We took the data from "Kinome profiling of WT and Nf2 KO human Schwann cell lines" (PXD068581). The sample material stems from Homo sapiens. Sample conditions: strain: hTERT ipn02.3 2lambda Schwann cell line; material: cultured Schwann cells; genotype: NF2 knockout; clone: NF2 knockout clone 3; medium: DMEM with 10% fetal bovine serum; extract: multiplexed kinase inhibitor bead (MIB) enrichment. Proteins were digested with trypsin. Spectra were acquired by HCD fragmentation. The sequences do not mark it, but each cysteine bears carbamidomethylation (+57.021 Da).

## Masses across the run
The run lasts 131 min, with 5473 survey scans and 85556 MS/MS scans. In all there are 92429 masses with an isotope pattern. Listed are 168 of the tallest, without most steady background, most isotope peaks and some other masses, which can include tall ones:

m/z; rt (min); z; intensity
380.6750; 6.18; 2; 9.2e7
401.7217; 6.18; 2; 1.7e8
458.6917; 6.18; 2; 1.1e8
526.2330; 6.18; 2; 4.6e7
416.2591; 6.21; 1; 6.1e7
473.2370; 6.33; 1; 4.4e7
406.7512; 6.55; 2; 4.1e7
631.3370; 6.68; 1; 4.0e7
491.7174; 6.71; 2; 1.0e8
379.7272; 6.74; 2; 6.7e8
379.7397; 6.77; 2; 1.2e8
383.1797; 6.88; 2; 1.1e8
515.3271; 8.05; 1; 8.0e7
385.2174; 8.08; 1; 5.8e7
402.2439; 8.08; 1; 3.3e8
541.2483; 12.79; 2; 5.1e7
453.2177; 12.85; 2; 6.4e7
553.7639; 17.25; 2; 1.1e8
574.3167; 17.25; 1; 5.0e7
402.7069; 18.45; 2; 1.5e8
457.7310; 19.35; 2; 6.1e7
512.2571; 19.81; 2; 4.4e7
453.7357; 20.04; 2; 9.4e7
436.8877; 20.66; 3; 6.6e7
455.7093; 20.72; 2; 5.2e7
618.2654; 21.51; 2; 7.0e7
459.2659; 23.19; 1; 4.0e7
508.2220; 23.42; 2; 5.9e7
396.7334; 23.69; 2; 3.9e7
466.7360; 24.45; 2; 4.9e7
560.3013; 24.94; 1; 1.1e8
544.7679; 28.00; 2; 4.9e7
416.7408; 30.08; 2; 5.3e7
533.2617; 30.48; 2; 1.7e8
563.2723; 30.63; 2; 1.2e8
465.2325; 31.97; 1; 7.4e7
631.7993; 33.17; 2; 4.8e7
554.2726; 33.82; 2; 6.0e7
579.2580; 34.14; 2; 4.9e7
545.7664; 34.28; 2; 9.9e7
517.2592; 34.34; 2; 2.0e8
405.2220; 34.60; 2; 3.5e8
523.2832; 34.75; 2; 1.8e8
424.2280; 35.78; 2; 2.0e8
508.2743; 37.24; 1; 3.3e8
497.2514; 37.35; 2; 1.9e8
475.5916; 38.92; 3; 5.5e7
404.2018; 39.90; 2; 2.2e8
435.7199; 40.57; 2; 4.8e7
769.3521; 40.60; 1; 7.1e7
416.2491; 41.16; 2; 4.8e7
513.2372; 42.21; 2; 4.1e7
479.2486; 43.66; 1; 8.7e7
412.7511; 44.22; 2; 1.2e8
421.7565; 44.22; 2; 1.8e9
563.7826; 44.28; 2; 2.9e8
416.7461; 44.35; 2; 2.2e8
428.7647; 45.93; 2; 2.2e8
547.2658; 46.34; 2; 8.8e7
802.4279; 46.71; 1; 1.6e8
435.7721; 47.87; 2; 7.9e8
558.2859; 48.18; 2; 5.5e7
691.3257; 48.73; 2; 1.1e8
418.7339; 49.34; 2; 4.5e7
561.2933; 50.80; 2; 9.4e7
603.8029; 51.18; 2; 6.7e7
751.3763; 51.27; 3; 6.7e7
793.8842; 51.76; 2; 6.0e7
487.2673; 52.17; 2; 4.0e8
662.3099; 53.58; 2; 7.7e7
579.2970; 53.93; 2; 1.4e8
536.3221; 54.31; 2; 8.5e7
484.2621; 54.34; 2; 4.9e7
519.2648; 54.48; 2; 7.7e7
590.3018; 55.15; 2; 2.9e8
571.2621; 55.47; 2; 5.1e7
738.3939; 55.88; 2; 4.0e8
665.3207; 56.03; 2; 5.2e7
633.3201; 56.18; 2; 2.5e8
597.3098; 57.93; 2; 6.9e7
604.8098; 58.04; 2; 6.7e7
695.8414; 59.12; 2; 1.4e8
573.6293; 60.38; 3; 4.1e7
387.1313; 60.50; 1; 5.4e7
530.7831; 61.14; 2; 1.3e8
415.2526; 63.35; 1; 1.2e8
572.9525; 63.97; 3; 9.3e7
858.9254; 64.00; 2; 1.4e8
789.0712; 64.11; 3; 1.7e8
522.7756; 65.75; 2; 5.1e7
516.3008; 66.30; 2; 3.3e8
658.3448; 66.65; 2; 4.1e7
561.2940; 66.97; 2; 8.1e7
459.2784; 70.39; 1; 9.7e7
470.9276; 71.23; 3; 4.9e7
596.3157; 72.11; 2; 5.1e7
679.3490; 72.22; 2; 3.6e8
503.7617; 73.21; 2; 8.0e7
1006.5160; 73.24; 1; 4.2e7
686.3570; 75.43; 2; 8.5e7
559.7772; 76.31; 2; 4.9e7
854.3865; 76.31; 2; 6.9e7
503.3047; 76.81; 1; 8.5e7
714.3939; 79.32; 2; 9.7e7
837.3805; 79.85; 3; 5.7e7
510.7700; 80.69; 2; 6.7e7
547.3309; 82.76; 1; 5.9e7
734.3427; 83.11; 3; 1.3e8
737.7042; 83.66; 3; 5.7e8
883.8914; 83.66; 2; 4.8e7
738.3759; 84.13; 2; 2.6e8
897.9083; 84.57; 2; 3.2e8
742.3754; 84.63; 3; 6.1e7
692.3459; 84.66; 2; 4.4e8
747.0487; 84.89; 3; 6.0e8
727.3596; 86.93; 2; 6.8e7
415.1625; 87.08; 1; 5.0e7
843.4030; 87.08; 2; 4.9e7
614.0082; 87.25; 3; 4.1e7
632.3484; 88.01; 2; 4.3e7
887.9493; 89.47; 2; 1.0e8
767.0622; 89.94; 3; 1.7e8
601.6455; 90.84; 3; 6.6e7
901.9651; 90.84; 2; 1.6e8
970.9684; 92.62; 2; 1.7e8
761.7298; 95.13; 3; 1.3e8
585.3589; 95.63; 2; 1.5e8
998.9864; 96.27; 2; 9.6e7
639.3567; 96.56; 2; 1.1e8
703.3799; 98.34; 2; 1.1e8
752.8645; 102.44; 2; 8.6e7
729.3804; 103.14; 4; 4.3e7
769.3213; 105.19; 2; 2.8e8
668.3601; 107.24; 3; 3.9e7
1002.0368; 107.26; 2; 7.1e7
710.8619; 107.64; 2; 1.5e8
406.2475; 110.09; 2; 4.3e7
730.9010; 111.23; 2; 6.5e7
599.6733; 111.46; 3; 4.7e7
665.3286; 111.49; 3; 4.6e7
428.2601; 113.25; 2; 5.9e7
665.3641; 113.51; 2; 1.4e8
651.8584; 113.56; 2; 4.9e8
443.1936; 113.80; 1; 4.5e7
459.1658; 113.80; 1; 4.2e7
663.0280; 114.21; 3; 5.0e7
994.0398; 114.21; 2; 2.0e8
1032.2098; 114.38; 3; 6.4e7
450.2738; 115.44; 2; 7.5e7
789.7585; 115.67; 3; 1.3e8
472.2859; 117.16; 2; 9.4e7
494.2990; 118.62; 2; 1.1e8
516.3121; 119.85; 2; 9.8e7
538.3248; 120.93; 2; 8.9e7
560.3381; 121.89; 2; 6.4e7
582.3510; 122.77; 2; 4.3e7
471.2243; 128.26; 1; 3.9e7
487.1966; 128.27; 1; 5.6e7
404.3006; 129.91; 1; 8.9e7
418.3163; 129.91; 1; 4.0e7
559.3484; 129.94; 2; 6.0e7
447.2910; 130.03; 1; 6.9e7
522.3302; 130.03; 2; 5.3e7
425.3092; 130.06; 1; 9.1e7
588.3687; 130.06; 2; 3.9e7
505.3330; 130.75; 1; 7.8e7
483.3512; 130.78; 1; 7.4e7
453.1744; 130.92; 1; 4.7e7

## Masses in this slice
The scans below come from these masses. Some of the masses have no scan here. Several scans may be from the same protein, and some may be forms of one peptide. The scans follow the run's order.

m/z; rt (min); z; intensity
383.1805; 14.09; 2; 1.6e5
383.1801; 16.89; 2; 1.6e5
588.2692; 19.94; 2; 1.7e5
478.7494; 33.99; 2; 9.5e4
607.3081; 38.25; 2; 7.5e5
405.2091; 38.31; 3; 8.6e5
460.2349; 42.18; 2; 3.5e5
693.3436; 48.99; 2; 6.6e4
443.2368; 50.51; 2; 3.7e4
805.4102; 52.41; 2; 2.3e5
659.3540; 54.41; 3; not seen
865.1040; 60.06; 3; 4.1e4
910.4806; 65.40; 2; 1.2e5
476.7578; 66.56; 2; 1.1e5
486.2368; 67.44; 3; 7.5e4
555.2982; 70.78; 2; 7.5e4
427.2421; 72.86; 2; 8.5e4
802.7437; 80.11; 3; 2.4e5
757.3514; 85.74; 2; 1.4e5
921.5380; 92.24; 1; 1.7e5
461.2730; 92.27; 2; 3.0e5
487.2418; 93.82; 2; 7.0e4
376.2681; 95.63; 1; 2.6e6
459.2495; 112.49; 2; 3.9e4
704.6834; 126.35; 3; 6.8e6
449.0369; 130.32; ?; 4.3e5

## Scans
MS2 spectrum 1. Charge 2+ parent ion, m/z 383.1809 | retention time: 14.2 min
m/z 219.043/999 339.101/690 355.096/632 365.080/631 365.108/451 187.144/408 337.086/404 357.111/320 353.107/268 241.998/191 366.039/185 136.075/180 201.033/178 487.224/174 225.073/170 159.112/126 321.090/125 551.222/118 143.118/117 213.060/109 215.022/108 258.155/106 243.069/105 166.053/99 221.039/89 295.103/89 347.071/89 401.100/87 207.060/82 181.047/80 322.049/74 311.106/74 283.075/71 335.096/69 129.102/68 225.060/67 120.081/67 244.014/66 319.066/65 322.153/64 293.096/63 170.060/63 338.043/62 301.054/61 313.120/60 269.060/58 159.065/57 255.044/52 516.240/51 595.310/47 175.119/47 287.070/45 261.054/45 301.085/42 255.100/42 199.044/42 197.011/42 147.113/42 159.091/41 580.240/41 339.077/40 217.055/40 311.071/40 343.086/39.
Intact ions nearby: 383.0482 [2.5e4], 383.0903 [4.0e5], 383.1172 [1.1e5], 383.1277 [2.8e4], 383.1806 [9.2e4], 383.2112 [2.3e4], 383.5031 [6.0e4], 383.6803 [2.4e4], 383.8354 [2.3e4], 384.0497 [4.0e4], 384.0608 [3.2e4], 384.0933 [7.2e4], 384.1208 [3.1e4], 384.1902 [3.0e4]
Peptide: TLGDGM[Oxidation]R (very weak)
Source protein: Protein Atg16l2 (ATG16L2, Q8NAA4), if the peptide is right
Labelled peaks:
175.119,y(1)
322.153,y(2)
551.222,y(5)
258.155,y(2)-CH4SO
487.224,y(5)-CH4SO
187.144,a(2)

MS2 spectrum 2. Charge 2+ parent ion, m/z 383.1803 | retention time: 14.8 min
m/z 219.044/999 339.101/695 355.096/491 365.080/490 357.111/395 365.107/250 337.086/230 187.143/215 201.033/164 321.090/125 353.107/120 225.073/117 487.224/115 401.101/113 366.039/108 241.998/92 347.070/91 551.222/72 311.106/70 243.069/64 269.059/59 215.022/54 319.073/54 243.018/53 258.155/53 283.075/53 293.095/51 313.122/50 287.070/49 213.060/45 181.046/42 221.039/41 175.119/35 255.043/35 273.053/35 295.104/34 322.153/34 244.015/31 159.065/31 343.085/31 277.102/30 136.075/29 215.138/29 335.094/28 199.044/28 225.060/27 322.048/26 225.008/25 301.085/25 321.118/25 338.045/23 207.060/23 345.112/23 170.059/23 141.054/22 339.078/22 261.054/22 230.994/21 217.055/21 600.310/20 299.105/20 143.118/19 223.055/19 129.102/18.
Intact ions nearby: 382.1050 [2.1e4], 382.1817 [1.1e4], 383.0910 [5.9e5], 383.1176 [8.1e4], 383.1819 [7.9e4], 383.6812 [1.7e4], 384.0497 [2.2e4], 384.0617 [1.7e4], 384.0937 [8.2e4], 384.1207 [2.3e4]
Peptide: unassigned

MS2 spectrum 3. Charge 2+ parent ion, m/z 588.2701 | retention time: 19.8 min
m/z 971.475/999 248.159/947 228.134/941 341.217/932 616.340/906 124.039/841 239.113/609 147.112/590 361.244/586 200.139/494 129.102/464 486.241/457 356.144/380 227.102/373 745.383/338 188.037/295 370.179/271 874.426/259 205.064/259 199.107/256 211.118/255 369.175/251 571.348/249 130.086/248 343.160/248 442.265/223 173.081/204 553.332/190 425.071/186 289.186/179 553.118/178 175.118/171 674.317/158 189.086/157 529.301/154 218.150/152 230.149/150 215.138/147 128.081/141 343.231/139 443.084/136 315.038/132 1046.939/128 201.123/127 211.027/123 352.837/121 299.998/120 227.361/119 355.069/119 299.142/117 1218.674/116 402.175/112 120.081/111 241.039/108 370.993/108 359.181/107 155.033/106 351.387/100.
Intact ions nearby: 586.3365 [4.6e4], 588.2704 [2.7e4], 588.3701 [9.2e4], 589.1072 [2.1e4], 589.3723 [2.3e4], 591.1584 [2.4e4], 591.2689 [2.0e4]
Peptide: GM[Oxidation]PEEPATTAR (very strong)
Source protein: Serine/threonine-protein kinase PAK 4 (PAK4, O96013)
Labelled peaks:
175.118,y(1)
616.340,y(6)
745.383,y(7)
874.426,y(8)
971.475,y(9)
486.241,y(9)(2+)
205.064,b(2)

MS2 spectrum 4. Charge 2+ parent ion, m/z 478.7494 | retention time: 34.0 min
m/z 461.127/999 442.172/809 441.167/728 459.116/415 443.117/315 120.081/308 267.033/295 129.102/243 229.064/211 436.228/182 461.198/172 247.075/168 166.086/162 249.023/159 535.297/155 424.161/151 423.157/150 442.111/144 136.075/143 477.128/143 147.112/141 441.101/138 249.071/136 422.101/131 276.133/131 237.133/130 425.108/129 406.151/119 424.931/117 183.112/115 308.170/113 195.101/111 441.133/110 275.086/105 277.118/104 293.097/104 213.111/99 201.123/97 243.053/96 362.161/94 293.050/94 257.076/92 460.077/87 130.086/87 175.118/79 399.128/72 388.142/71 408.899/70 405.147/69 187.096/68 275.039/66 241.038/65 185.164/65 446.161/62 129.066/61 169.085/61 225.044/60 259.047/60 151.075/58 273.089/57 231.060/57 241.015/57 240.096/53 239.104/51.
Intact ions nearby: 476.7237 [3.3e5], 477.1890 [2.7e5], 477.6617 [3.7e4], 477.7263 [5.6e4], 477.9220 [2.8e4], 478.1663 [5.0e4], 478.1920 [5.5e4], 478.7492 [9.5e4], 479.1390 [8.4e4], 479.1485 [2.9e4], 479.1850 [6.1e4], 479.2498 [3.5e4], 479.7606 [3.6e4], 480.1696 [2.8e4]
Peptide: VHAQVQQF (moderate)
Source protein: WASH complex subunit 5 (WASHC5, Q12768), if the peptide is right
Labelled peaks:
166.086,y(1)
237.133,b(2)
308.170,b(3)
436.228,b(4)
535.297,b(5)
276.133,y(2)-H2O
277.118,y(2)-NH3
120.081,immonium F

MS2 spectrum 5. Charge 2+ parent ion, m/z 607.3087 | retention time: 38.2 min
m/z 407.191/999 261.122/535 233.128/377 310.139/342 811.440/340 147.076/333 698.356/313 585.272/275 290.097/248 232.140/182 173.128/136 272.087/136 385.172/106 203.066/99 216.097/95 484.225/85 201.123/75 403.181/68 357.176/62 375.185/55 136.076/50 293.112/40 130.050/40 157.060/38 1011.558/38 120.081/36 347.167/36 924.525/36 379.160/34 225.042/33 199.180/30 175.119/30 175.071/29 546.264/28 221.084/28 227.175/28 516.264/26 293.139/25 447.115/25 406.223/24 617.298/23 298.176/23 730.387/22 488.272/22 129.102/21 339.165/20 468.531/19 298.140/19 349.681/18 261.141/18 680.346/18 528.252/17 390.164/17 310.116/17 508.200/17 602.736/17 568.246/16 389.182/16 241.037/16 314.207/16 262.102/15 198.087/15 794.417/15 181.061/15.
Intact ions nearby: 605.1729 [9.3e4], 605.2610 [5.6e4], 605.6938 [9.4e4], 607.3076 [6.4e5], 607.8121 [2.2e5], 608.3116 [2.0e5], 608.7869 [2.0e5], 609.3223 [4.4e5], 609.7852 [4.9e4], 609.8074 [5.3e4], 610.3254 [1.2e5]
Peptide: SDSILLTHDGR (very strong)
Source protein: Serine/threonine-protein kinase PAK 4 (PAK4, O96013)
Labelled peaks:
175.119,y(1)
232.140,y(2)
347.167,y(3)
484.225,y(4)
585.272,y(5)
293.139,y(5)(2+)
698.356,y(6)
349.681,y(6)(2+)
811.440,y(7)
406.223,y(7)(2+)
924.525,y(8)
1011.558,y(9)
203.066,b(2)
290.097,b(3)
403.181,b(4)
516.264,b(5)
568.246,y(5)-NH3
680.346,y(6)-H2O
794.417,y(7)-NH3
272.087,b(3)-H2O
385.172,b(4)-H2O
175.071,a(2)
262.102,a(3)
375.185,a(4)
488.272,a(5)
310.116,int HDG
314.207,int SIL

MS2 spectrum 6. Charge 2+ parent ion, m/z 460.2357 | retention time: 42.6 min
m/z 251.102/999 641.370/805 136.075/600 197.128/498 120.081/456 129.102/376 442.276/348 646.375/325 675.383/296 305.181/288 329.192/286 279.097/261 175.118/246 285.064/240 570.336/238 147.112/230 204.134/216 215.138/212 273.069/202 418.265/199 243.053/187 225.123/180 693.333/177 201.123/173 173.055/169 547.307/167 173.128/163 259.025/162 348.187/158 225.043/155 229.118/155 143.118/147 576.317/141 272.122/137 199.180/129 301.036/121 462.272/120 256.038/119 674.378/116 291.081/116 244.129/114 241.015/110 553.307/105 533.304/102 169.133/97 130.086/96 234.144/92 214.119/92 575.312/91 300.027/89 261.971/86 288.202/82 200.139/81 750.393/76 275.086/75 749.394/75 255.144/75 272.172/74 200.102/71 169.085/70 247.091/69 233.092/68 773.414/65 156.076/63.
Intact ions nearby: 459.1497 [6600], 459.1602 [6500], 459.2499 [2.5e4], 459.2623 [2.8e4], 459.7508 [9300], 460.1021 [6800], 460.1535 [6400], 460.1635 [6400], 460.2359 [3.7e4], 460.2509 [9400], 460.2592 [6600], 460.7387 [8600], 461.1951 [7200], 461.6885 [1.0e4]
Peptide: DYAQLGPR (very strong)
Source protein: WASH complex subunit 5 (WASHC5, Q12768)
Labelled peaks:
175.118,y(1)
272.172,y(2)
329.192,y(3)
442.276,y(4)
570.336,y(5)
641.370,y(6)
279.097,b(2)
255.144,y(2)-NH3
553.307,y(5)-NH3
251.102,a(2)
136.075,immonium Y

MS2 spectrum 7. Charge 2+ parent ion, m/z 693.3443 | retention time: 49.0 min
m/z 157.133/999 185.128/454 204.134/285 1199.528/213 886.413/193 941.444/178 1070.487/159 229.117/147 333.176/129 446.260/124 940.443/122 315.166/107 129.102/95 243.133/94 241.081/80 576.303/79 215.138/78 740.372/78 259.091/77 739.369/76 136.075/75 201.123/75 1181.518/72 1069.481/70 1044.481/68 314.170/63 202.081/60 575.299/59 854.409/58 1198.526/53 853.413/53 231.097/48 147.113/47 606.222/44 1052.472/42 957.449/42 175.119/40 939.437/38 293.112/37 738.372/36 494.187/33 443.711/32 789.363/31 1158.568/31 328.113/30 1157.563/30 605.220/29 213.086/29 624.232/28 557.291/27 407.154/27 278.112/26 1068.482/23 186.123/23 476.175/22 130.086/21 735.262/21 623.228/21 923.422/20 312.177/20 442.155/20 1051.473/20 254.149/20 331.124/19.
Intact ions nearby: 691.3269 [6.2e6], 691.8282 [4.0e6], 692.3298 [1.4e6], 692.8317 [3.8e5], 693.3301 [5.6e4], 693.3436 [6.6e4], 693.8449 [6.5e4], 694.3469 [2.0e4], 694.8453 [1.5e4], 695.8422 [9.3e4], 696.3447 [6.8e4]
Peptide: VEISAPSNFEHR (very strong)
Source protein: Serine/threonine-protein kinase PAK 4 (PAK4, O96013)
Labelled peaks:
175.119,y(1)
312.177,y(2)
789.363,y(6)
886.413,y(7)
443.711,y(7)(2+)
957.449,y(8)
1044.481,y(9)
1157.563,y(10)
229.117,b(2)
939.437,y(8)-H2O
201.123,a(2)
1158.568,y(10) iso1

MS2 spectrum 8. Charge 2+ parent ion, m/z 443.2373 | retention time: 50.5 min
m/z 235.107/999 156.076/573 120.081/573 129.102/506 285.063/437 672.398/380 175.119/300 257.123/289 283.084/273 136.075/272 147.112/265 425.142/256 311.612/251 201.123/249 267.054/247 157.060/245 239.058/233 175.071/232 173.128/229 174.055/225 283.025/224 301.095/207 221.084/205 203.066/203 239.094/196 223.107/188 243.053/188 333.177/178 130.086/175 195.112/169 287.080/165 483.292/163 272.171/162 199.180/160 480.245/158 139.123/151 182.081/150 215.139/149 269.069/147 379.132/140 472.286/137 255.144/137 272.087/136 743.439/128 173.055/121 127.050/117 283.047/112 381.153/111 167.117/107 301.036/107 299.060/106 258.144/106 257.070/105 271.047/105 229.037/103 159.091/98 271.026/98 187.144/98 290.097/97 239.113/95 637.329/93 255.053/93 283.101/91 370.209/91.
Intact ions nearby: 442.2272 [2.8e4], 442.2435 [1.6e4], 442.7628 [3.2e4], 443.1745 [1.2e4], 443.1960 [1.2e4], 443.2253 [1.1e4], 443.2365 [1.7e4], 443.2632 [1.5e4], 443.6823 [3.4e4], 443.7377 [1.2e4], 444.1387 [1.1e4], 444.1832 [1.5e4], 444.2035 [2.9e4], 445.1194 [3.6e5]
Compared with scan 5, the neutral mass is about 328.14 Da lighter. Recurring here: scan 5's b(2) and b(3). Shifted by that mass: that scan's y(4) to 156.076 (y(1) here), y(5) to 257.123 (y(2) here), y(6) to 370.209 (y(3) here), y(7) to 483.292 (y(4) here).
Peptide: SDSILLTH (strong)
Source protein: Serine/threonine-protein kinase PAK 4 (PAK4, O96013)
Labelled peaks:
156.076,y(1)
257.123,y(2)
370.209,y(3)
483.292,y(4)
203.066,b(2)
290.097,b(3)
239.113,y(2)-H2O
272.087,b(3)-H2O
175.071,a(2)

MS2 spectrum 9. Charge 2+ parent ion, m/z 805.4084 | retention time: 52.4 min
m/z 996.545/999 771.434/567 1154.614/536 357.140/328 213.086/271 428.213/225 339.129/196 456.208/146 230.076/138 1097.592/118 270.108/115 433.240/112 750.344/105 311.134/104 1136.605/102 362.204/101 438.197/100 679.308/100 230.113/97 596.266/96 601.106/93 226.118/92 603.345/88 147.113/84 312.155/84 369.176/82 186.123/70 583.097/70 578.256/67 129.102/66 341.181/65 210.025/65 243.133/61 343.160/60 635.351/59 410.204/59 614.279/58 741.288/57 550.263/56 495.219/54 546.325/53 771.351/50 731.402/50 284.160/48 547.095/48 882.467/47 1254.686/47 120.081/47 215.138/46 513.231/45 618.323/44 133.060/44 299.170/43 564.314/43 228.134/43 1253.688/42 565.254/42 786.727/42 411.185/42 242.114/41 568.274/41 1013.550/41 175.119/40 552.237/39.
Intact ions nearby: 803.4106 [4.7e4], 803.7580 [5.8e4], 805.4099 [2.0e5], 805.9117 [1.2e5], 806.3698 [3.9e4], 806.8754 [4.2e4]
Peptide: SGPDVGTPQPAGLASGAK (very strong)
Source protein: Serine/threonine-protein kinase PAK 4 (PAK4, O96013)
Labelled peaks:
147.113,y(1)
362.204,y(4)
433.240,y(5)
546.325,y(6)
603.345,y(7)
771.434,y(9)
996.545,y(11)
1097.592,y(12)
1154.614,y(13)
1253.688,y(14)
242.114,b(3)
357.140,b(4)
456.208,b(5)
513.231,b(6)
614.279,b(7)
129.102,y(1)-H2O
882.467,y(10)-NH3
1136.605,y(13)-H2O
339.129,b(4)-H2O
438.197,b(5)-H2O
495.219,b(6)-H2O
596.266,b(7)-H2O
428.213,a(5)
213.086,int PD
226.118,int PQ
270.108,int GPD
312.155,int PDV
369.176,int GPDV
564.314,int PQPAGL
1254.686,y(14) iso1

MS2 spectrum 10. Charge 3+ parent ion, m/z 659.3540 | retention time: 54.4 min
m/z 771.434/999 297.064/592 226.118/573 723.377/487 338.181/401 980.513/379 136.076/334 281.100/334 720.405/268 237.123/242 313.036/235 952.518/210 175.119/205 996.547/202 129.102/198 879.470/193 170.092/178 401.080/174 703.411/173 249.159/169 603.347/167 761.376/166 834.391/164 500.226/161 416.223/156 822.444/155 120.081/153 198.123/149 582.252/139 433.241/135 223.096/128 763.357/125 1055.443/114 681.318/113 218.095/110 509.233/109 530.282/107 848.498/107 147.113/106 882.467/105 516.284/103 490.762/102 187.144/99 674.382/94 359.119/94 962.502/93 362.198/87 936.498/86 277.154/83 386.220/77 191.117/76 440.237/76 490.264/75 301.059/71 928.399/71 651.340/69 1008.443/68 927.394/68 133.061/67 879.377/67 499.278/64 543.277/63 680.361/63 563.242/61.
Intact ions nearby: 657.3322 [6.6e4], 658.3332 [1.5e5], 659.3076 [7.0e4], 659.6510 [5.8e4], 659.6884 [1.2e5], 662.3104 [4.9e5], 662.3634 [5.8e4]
Compared with scan 9, the neutral mass is about 366.24 Da heavier. Recurring here: that scan's y(1), y(4), y(5), y(7), y(9) and y(11). Moved by the same mass: that scan's b(4) to 723.377 (b(7) here), b(5) to 822.444 (b(8) here), b(6) to 879.470 (b(9) here), b(7) to 980.513 (b(10) here).
Peptide: RPLSGPDVGTPQPAGLASGAK (very strong)
Source protein: Serine/threonine-protein kinase PAK 4 (PAK4, O96013)
Labelled peaks:
147.113,y(1)
362.198,y(4)
433.241,y(5)
603.347,y(7)
674.382,y(8)
771.434,y(9)
386.220,y(9)(2+)
996.547,y(11)
723.377,b(7)
822.444,b(8)
879.470,b(9)
440.237,b(9)(2+)
980.513,b(10)
490.762,b(10)(2+)
129.102,y(1)-H2O
882.467,y(10)-NH3
490.264,y(11)-NH3(2+)
175.119,b(3)-H2O(2+)
962.502,b(10)-H2O
530.282,b(11)-H2O(2+)
952.518,a(10)
226.118,int PAG

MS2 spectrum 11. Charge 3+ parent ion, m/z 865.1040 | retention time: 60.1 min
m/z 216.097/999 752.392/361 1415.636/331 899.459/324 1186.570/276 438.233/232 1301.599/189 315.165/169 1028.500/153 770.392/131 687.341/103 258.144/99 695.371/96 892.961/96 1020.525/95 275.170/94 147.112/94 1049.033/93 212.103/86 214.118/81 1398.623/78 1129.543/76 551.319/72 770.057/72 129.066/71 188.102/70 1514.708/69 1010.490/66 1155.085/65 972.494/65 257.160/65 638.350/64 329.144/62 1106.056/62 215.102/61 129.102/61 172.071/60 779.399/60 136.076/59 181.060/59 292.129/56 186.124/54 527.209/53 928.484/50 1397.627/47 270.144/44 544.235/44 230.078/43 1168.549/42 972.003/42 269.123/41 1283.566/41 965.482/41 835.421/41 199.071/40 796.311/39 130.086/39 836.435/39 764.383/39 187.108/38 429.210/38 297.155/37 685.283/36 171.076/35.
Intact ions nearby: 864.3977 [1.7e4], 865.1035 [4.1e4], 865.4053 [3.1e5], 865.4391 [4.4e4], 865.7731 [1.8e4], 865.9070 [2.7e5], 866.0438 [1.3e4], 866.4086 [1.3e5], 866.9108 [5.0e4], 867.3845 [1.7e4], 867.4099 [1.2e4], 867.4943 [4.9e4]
Peptide: DVAPNGPSAGGLAIPQSSSSSSRPPTR (strong)
Source protein: Serine/threonine-protein kinase PAK 4 (PAK4, O96013)
Labelled peaks:
687.341,y(13)(2+)
779.399,y(15)(2+)
892.961,y(18)(2+)
928.484,y(19)(2+)
972.003,y(20)(2+)
1020.525,y(21)(2+)
1049.033,y(22)(2+)
1106.056,y(23)(2+)
770.057,y(24)(3+)
215.102,b(2)
770.392,y(15)-H2O(2+)
187.108,a(2)
258.144,a(3)

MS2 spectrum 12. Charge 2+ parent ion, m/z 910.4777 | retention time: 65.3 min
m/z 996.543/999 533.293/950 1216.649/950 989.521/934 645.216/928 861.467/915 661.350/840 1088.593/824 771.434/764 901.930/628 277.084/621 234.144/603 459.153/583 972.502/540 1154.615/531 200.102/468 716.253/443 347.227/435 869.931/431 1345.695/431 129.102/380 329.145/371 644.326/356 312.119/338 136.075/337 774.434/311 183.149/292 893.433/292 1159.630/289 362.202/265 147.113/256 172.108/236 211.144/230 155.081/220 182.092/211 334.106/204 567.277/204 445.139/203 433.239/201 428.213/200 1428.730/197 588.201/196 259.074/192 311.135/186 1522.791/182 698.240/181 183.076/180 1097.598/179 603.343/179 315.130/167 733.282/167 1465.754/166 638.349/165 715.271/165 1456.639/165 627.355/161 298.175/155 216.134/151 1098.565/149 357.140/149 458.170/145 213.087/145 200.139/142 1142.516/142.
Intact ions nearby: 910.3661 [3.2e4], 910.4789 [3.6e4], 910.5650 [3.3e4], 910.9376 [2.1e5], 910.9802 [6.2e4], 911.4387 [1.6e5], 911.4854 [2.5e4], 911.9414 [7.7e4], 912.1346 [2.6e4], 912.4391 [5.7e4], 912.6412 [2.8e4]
Compared with scan 10, this peptide measures about 156.10 Da lighter. Shared peaks include scan 10's y(1), y(4), y(5), y(7), y(9) and y(11). Moved by the same mass: scan 10's b(7) to 567.277 (b(6) here).
Peptide: PLSGPDVGTPQPAGLASGAK (very strong)
Source protein: Serine/threonine-protein kinase PAK 4 (PAK4, O96013)
Labelled peaks:
147.113,y(1)
362.202,y(4)
433.239,y(5)
603.343,y(7)
771.434,y(9)
996.543,y(11)
1097.598,y(12)
1154.615,y(13)
1465.754,y(16)
1522.791,y(17)
211.144,b(2)
298.175,b(3)
567.277,b(6)
129.102,y(1)-H2O
200.139,y(2)-H2O
183.149,a(2)
357.140,int SGPD

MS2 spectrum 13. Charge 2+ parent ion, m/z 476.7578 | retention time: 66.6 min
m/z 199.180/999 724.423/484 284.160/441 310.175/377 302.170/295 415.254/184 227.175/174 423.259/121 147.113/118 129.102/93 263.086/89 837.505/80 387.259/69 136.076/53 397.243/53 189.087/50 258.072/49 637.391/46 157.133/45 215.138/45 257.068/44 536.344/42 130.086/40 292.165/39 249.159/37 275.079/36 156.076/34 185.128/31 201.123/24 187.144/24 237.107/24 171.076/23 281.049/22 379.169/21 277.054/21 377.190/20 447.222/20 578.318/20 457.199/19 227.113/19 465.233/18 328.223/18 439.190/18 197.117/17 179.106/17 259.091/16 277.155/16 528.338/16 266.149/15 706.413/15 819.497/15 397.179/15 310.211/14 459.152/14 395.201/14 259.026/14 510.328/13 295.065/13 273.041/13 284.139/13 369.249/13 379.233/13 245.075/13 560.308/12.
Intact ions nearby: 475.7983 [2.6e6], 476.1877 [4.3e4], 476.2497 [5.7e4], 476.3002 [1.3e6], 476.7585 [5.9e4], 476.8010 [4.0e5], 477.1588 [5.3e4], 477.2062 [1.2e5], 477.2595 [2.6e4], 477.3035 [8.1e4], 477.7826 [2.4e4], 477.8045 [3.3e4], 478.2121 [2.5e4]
Peptide: ETWLIYK (weak) or ALLADIEAH (very weak)
Another sequence also explains some of the peaks.
Labelled peaks, taking the likeliest candidate:
147.113,y(1)
310.175,y(2)
423.259,y(3)
536.344,y(4)
129.102,y(1)-H2O
130.086,y(1)-NH3
292.165,y(2)-H2O
136.076,immonium Y

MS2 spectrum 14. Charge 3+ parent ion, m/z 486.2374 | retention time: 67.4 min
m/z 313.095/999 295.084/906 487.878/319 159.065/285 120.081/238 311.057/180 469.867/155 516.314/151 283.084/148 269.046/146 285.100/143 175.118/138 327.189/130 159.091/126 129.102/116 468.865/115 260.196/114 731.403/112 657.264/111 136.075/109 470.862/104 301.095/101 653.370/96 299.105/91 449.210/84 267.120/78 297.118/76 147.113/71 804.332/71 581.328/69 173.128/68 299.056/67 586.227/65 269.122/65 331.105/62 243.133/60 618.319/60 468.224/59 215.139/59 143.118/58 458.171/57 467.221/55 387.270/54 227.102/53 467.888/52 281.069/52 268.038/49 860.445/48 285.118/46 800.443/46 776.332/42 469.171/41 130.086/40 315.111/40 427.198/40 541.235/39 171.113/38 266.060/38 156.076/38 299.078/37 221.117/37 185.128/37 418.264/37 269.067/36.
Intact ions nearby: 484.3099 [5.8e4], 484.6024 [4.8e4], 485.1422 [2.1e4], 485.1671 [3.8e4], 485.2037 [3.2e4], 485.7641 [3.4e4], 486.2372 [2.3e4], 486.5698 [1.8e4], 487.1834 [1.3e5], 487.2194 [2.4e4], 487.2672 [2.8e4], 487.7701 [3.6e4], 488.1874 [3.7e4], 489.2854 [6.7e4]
Peptide: M[Oxidation]NVD[Dehydrated]QAFHELVR (strong)
Source protein: Ras-related protein R-Ras2 (RRAS2, P62070)
Labelled peaks:
175.118,y(1)
387.270,y(3)
516.314,y(4)
653.370,y(5)
327.189,y(5)(2+)
800.443,y(6)
458.171,b(4)
586.227,b(5)
657.264,b(6)
804.332,b(7)
120.081,immonium F

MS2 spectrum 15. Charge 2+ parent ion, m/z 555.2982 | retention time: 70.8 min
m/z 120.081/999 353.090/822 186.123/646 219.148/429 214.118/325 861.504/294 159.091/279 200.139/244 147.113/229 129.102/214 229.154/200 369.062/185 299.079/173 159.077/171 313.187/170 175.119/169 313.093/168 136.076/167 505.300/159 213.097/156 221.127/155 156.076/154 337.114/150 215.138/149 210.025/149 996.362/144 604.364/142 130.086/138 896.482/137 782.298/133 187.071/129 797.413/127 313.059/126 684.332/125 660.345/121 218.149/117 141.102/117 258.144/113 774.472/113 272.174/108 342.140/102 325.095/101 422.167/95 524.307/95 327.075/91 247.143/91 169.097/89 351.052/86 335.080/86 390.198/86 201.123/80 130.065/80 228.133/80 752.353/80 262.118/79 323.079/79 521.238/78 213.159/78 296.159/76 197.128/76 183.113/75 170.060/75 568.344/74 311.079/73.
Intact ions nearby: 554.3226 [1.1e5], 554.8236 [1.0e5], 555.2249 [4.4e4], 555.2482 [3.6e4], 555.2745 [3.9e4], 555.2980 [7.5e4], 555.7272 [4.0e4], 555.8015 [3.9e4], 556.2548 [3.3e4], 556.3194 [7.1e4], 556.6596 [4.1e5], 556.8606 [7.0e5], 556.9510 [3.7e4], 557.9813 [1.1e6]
Peptide: NVVLQTLEGH (very strong)
Source protein: Flotillin-2 (FLOT2, Q14254)
Labelled peaks:
156.076,y(1)
213.097,y(2)
342.140,y(3)
684.332,y(6)
797.413,y(7)
896.482,y(8)
214.118,b(2)
313.187,b(3)
296.159,b(3)-NH3
186.123,a(2)

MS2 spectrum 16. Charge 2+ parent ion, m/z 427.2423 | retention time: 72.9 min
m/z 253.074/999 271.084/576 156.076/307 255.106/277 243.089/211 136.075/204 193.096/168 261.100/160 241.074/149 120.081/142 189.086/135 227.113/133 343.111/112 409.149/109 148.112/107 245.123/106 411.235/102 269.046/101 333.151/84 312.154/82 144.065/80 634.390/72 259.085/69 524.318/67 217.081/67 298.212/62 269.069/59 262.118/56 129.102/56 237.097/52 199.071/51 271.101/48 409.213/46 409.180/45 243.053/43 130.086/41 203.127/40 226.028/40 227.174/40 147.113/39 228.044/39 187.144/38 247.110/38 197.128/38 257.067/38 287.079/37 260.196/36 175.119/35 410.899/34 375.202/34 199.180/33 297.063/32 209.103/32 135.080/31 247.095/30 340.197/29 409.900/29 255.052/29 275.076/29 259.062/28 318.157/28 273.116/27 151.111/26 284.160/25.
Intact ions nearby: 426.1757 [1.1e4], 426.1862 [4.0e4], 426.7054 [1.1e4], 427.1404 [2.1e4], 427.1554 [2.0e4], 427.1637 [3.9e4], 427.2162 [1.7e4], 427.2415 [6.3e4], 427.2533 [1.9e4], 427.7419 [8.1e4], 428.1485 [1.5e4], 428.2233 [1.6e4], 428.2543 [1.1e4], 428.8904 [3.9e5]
Peptide: DTLLALAH (very strong)
Source protein: Membrane-associated tyrosine- and threonine-specific cdc2-inhibitory kinase (PKMYT1, Q99640)
Labelled peaks:
156.076,y(1)
227.113,y(2)
340.197,y(3)
411.235,y(4)
524.318,y(5)
217.081,b(2)
209.103,y(2)-H2O
199.071,b(2)-H2O
312.154,b(3)-H2O
189.086,a(2)

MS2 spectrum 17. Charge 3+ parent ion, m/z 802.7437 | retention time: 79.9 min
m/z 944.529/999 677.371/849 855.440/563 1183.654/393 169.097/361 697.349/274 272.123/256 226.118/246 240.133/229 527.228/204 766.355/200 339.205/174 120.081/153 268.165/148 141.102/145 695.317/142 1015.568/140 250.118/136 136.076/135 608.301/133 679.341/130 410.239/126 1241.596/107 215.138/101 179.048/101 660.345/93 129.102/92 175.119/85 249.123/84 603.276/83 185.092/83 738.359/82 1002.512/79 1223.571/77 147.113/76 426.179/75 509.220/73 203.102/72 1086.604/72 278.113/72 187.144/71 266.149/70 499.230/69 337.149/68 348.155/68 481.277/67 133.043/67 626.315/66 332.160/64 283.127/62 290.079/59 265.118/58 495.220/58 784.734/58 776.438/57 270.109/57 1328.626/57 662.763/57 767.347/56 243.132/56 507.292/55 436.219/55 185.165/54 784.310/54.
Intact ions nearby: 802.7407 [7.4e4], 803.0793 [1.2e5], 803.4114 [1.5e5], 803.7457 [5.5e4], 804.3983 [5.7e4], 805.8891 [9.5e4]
Peptide: ASEPQLAPPACTPAAPAVPGPPGPR (strong)
Source protein: Serine/threonine-protein kinase PAK 4 (PAK4, O96013)
Labelled peaks:
175.119,y(1)
677.371,y(7)
776.438,y(8)
944.529,y(10)
1015.568,y(11)
1086.604,y(12)
1183.654,y(13)
855.440,y(18)(2+)
626.315,b(6)
697.349,b(7)
1223.571,b(12)
660.345,y(7)-NH3
270.109,b(3)-H2O
495.220,b(5)-H2O
608.301,b(6)-H2O
679.341,b(7)-H2O
141.102,int AP-CO
169.097,int AP
226.118,int PQ
240.133,int PAA
266.149,int APP
268.165,int PAV
339.205,int PQL
410.239,int PQLA
426.179,int PPAC
507.292,int PQLAP
527.228,int PPACT
133.043,immonium C(cam)

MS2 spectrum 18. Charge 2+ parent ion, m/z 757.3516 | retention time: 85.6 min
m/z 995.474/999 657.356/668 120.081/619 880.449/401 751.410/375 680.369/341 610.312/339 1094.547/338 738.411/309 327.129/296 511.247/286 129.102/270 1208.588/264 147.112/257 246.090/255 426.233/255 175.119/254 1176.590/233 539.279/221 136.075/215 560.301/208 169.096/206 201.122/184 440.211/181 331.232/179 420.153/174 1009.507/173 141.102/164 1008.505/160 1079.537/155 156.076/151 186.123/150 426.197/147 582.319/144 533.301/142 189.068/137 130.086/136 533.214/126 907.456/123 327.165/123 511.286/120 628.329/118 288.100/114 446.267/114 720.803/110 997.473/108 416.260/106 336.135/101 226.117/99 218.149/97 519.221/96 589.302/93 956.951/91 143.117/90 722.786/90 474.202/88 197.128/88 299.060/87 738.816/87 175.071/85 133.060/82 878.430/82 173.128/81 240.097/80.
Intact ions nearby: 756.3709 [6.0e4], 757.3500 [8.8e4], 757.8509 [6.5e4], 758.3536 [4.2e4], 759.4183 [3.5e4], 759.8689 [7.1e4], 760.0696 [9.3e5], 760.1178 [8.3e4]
Peptide: SSMNVDEAFSSLAR (very strong)
Source protein: Ras-related protein Rab-13 (RAB13, P51153)
Labelled peaks:
175.119,y(1)
446.267,y(4)
533.301,y(5)
680.369,y(6)
751.410,y(7)
880.449,y(8)
995.474,y(9)
1094.547,y(10)
1208.588,y(11)
175.071,b(2)
420.153,b(4)
519.221,b(5)
288.100,b(3)-H2O
120.081,immonium F

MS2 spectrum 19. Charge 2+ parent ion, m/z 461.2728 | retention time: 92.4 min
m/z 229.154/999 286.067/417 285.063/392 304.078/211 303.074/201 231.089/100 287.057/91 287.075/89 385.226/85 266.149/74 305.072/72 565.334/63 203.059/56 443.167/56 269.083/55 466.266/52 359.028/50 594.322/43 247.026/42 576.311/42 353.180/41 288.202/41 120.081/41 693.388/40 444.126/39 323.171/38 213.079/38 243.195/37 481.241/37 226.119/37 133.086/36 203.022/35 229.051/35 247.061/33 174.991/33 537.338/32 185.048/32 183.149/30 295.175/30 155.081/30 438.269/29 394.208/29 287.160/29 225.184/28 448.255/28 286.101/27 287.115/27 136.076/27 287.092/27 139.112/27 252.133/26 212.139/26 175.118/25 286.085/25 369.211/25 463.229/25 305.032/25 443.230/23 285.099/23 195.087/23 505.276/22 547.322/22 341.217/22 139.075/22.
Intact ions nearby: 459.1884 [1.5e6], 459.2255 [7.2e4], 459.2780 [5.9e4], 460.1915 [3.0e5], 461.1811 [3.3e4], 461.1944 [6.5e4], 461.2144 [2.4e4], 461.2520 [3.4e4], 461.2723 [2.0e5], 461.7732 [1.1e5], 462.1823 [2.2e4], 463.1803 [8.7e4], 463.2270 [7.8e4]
Peptide: AGPPASIVPL (very strong)
Source protein: Serine/threonine-protein kinase PAK 4 (PAK4, O96013)
Labelled peaks:
229.154,y(2)
226.119,b(3)
323.171,b(4)
394.208,b(5)
481.241,b(6)
594.322,b(7)
693.388,b(8)
463.229,b(6)-H2O
576.311,b(7)-H2O
295.175,a(4)
252.133,int GPP
266.149,int PPA
353.180,int PPAS
369.211,int PASI
466.266,int PPASI
565.334,int PPASIV

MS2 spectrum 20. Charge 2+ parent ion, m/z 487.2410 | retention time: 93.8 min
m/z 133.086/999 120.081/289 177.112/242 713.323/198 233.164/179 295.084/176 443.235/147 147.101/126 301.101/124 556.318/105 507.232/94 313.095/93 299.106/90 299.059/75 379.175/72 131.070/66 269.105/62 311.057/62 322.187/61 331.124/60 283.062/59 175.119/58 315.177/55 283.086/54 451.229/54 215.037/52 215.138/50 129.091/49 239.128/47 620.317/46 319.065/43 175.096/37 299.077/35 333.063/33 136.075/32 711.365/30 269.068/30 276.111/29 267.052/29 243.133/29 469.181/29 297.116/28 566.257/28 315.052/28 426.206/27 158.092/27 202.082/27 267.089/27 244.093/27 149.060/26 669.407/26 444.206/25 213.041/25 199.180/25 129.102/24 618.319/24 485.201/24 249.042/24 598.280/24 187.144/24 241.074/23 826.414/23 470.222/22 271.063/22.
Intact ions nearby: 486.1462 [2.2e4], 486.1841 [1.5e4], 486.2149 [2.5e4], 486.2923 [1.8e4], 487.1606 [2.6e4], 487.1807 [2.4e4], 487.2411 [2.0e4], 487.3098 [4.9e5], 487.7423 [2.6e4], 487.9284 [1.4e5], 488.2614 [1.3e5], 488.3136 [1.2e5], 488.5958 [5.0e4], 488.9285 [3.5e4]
Peptide: FIFDEFR (strong)
Source protein: WASH complex subunit 5 (WASHC5, Q12768)
Labelled peaks:
175.119,y(1)
322.187,y(2)
451.229,y(3)
566.257,y(4)
713.323,y(5)
826.414,y(6)
158.092,y(1)-NH3
233.164,a(2)
120.081,immonium F

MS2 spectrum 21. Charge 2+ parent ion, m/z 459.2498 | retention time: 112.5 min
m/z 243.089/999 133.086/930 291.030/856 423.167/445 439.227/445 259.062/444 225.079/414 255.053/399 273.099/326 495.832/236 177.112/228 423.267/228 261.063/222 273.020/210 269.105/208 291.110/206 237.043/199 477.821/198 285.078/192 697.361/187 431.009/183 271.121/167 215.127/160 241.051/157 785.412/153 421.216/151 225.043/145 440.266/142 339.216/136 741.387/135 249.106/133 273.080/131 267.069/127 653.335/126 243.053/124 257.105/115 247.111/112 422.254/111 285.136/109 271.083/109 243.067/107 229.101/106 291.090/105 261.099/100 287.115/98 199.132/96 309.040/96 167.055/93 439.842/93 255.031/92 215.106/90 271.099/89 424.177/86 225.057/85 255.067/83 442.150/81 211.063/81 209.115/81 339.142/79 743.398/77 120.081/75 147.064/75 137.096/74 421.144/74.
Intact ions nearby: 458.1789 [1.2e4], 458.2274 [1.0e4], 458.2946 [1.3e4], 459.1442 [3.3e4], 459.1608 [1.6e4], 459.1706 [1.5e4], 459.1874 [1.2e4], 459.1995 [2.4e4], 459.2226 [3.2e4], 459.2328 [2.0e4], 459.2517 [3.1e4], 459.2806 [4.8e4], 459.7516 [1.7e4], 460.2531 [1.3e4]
Peptide: no reliable match

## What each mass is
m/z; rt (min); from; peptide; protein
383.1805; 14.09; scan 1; TLGDGM[Oxidation]R (only a guess); ATG16L2, if the peptide is right
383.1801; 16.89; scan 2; no label; -
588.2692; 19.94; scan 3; GM[Oxidation]PEEPATTAR; PAK4
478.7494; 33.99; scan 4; VHAQVQQF (uncertain); WASHC5, if the peptide is right
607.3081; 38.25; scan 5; SDSILLTHDGR; PAK4
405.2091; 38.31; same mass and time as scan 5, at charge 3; SDSILLTHDGR; PAK4
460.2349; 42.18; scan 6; DYAQLGPR; WASHC5
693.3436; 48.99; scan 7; VEISAPSNFEHR; PAK4
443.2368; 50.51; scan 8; SDSILLTH; PAK4
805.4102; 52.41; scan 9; SGPDVGTPQPAGLASGAK; PAK4
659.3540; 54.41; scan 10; RPLSGPDVGTPQPAGLASGAK; PAK4
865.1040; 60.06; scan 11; DVAPNGPSAGGLAIPQSSSSSSRPPTR; PAK4
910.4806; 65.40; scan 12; PLSGPDVGTPQPAGLASGAK; PAK4
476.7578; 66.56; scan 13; ETWLIYK (only a guess); -
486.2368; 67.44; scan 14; M[Oxidation]NVD[Dehydrated]QAFHELVR; RRAS2
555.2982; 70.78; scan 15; NVVLQTLEGH; FLOT2
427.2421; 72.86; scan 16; DTLLALAH; PKMYT1
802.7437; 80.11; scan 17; ASEPQLAPPACTPAAPAVPGPPGPR; PAK4
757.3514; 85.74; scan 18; SSMNVDEAFSSLAR; RAB13
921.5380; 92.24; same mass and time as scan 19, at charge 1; AGPPASIVPL; PAK4
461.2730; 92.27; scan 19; AGPPASIVPL; PAK4
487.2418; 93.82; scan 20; FIFDEFR; WASHC5
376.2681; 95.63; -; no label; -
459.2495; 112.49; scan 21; no label; -
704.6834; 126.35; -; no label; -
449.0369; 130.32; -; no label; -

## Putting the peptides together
- Scans 3, 5, 7, 8, 9, 10, 11, 12, 17 and 19: 10 peptides of Serine/threonine-protein kinase PAK 4 (PAK4, O96013). These scans cover residues 9-20, 116-126, 178-198, 226-252, 266-290, 443-453 and 575-584 of its 591 residues.
- Scans 6 and 20: 2 peptides of WASH complex subunit 5 (WASHC5, Q12768). These scans cover residues 663-670 and 1150-1156 of its 1159 residues. Scan 4 may belong here too.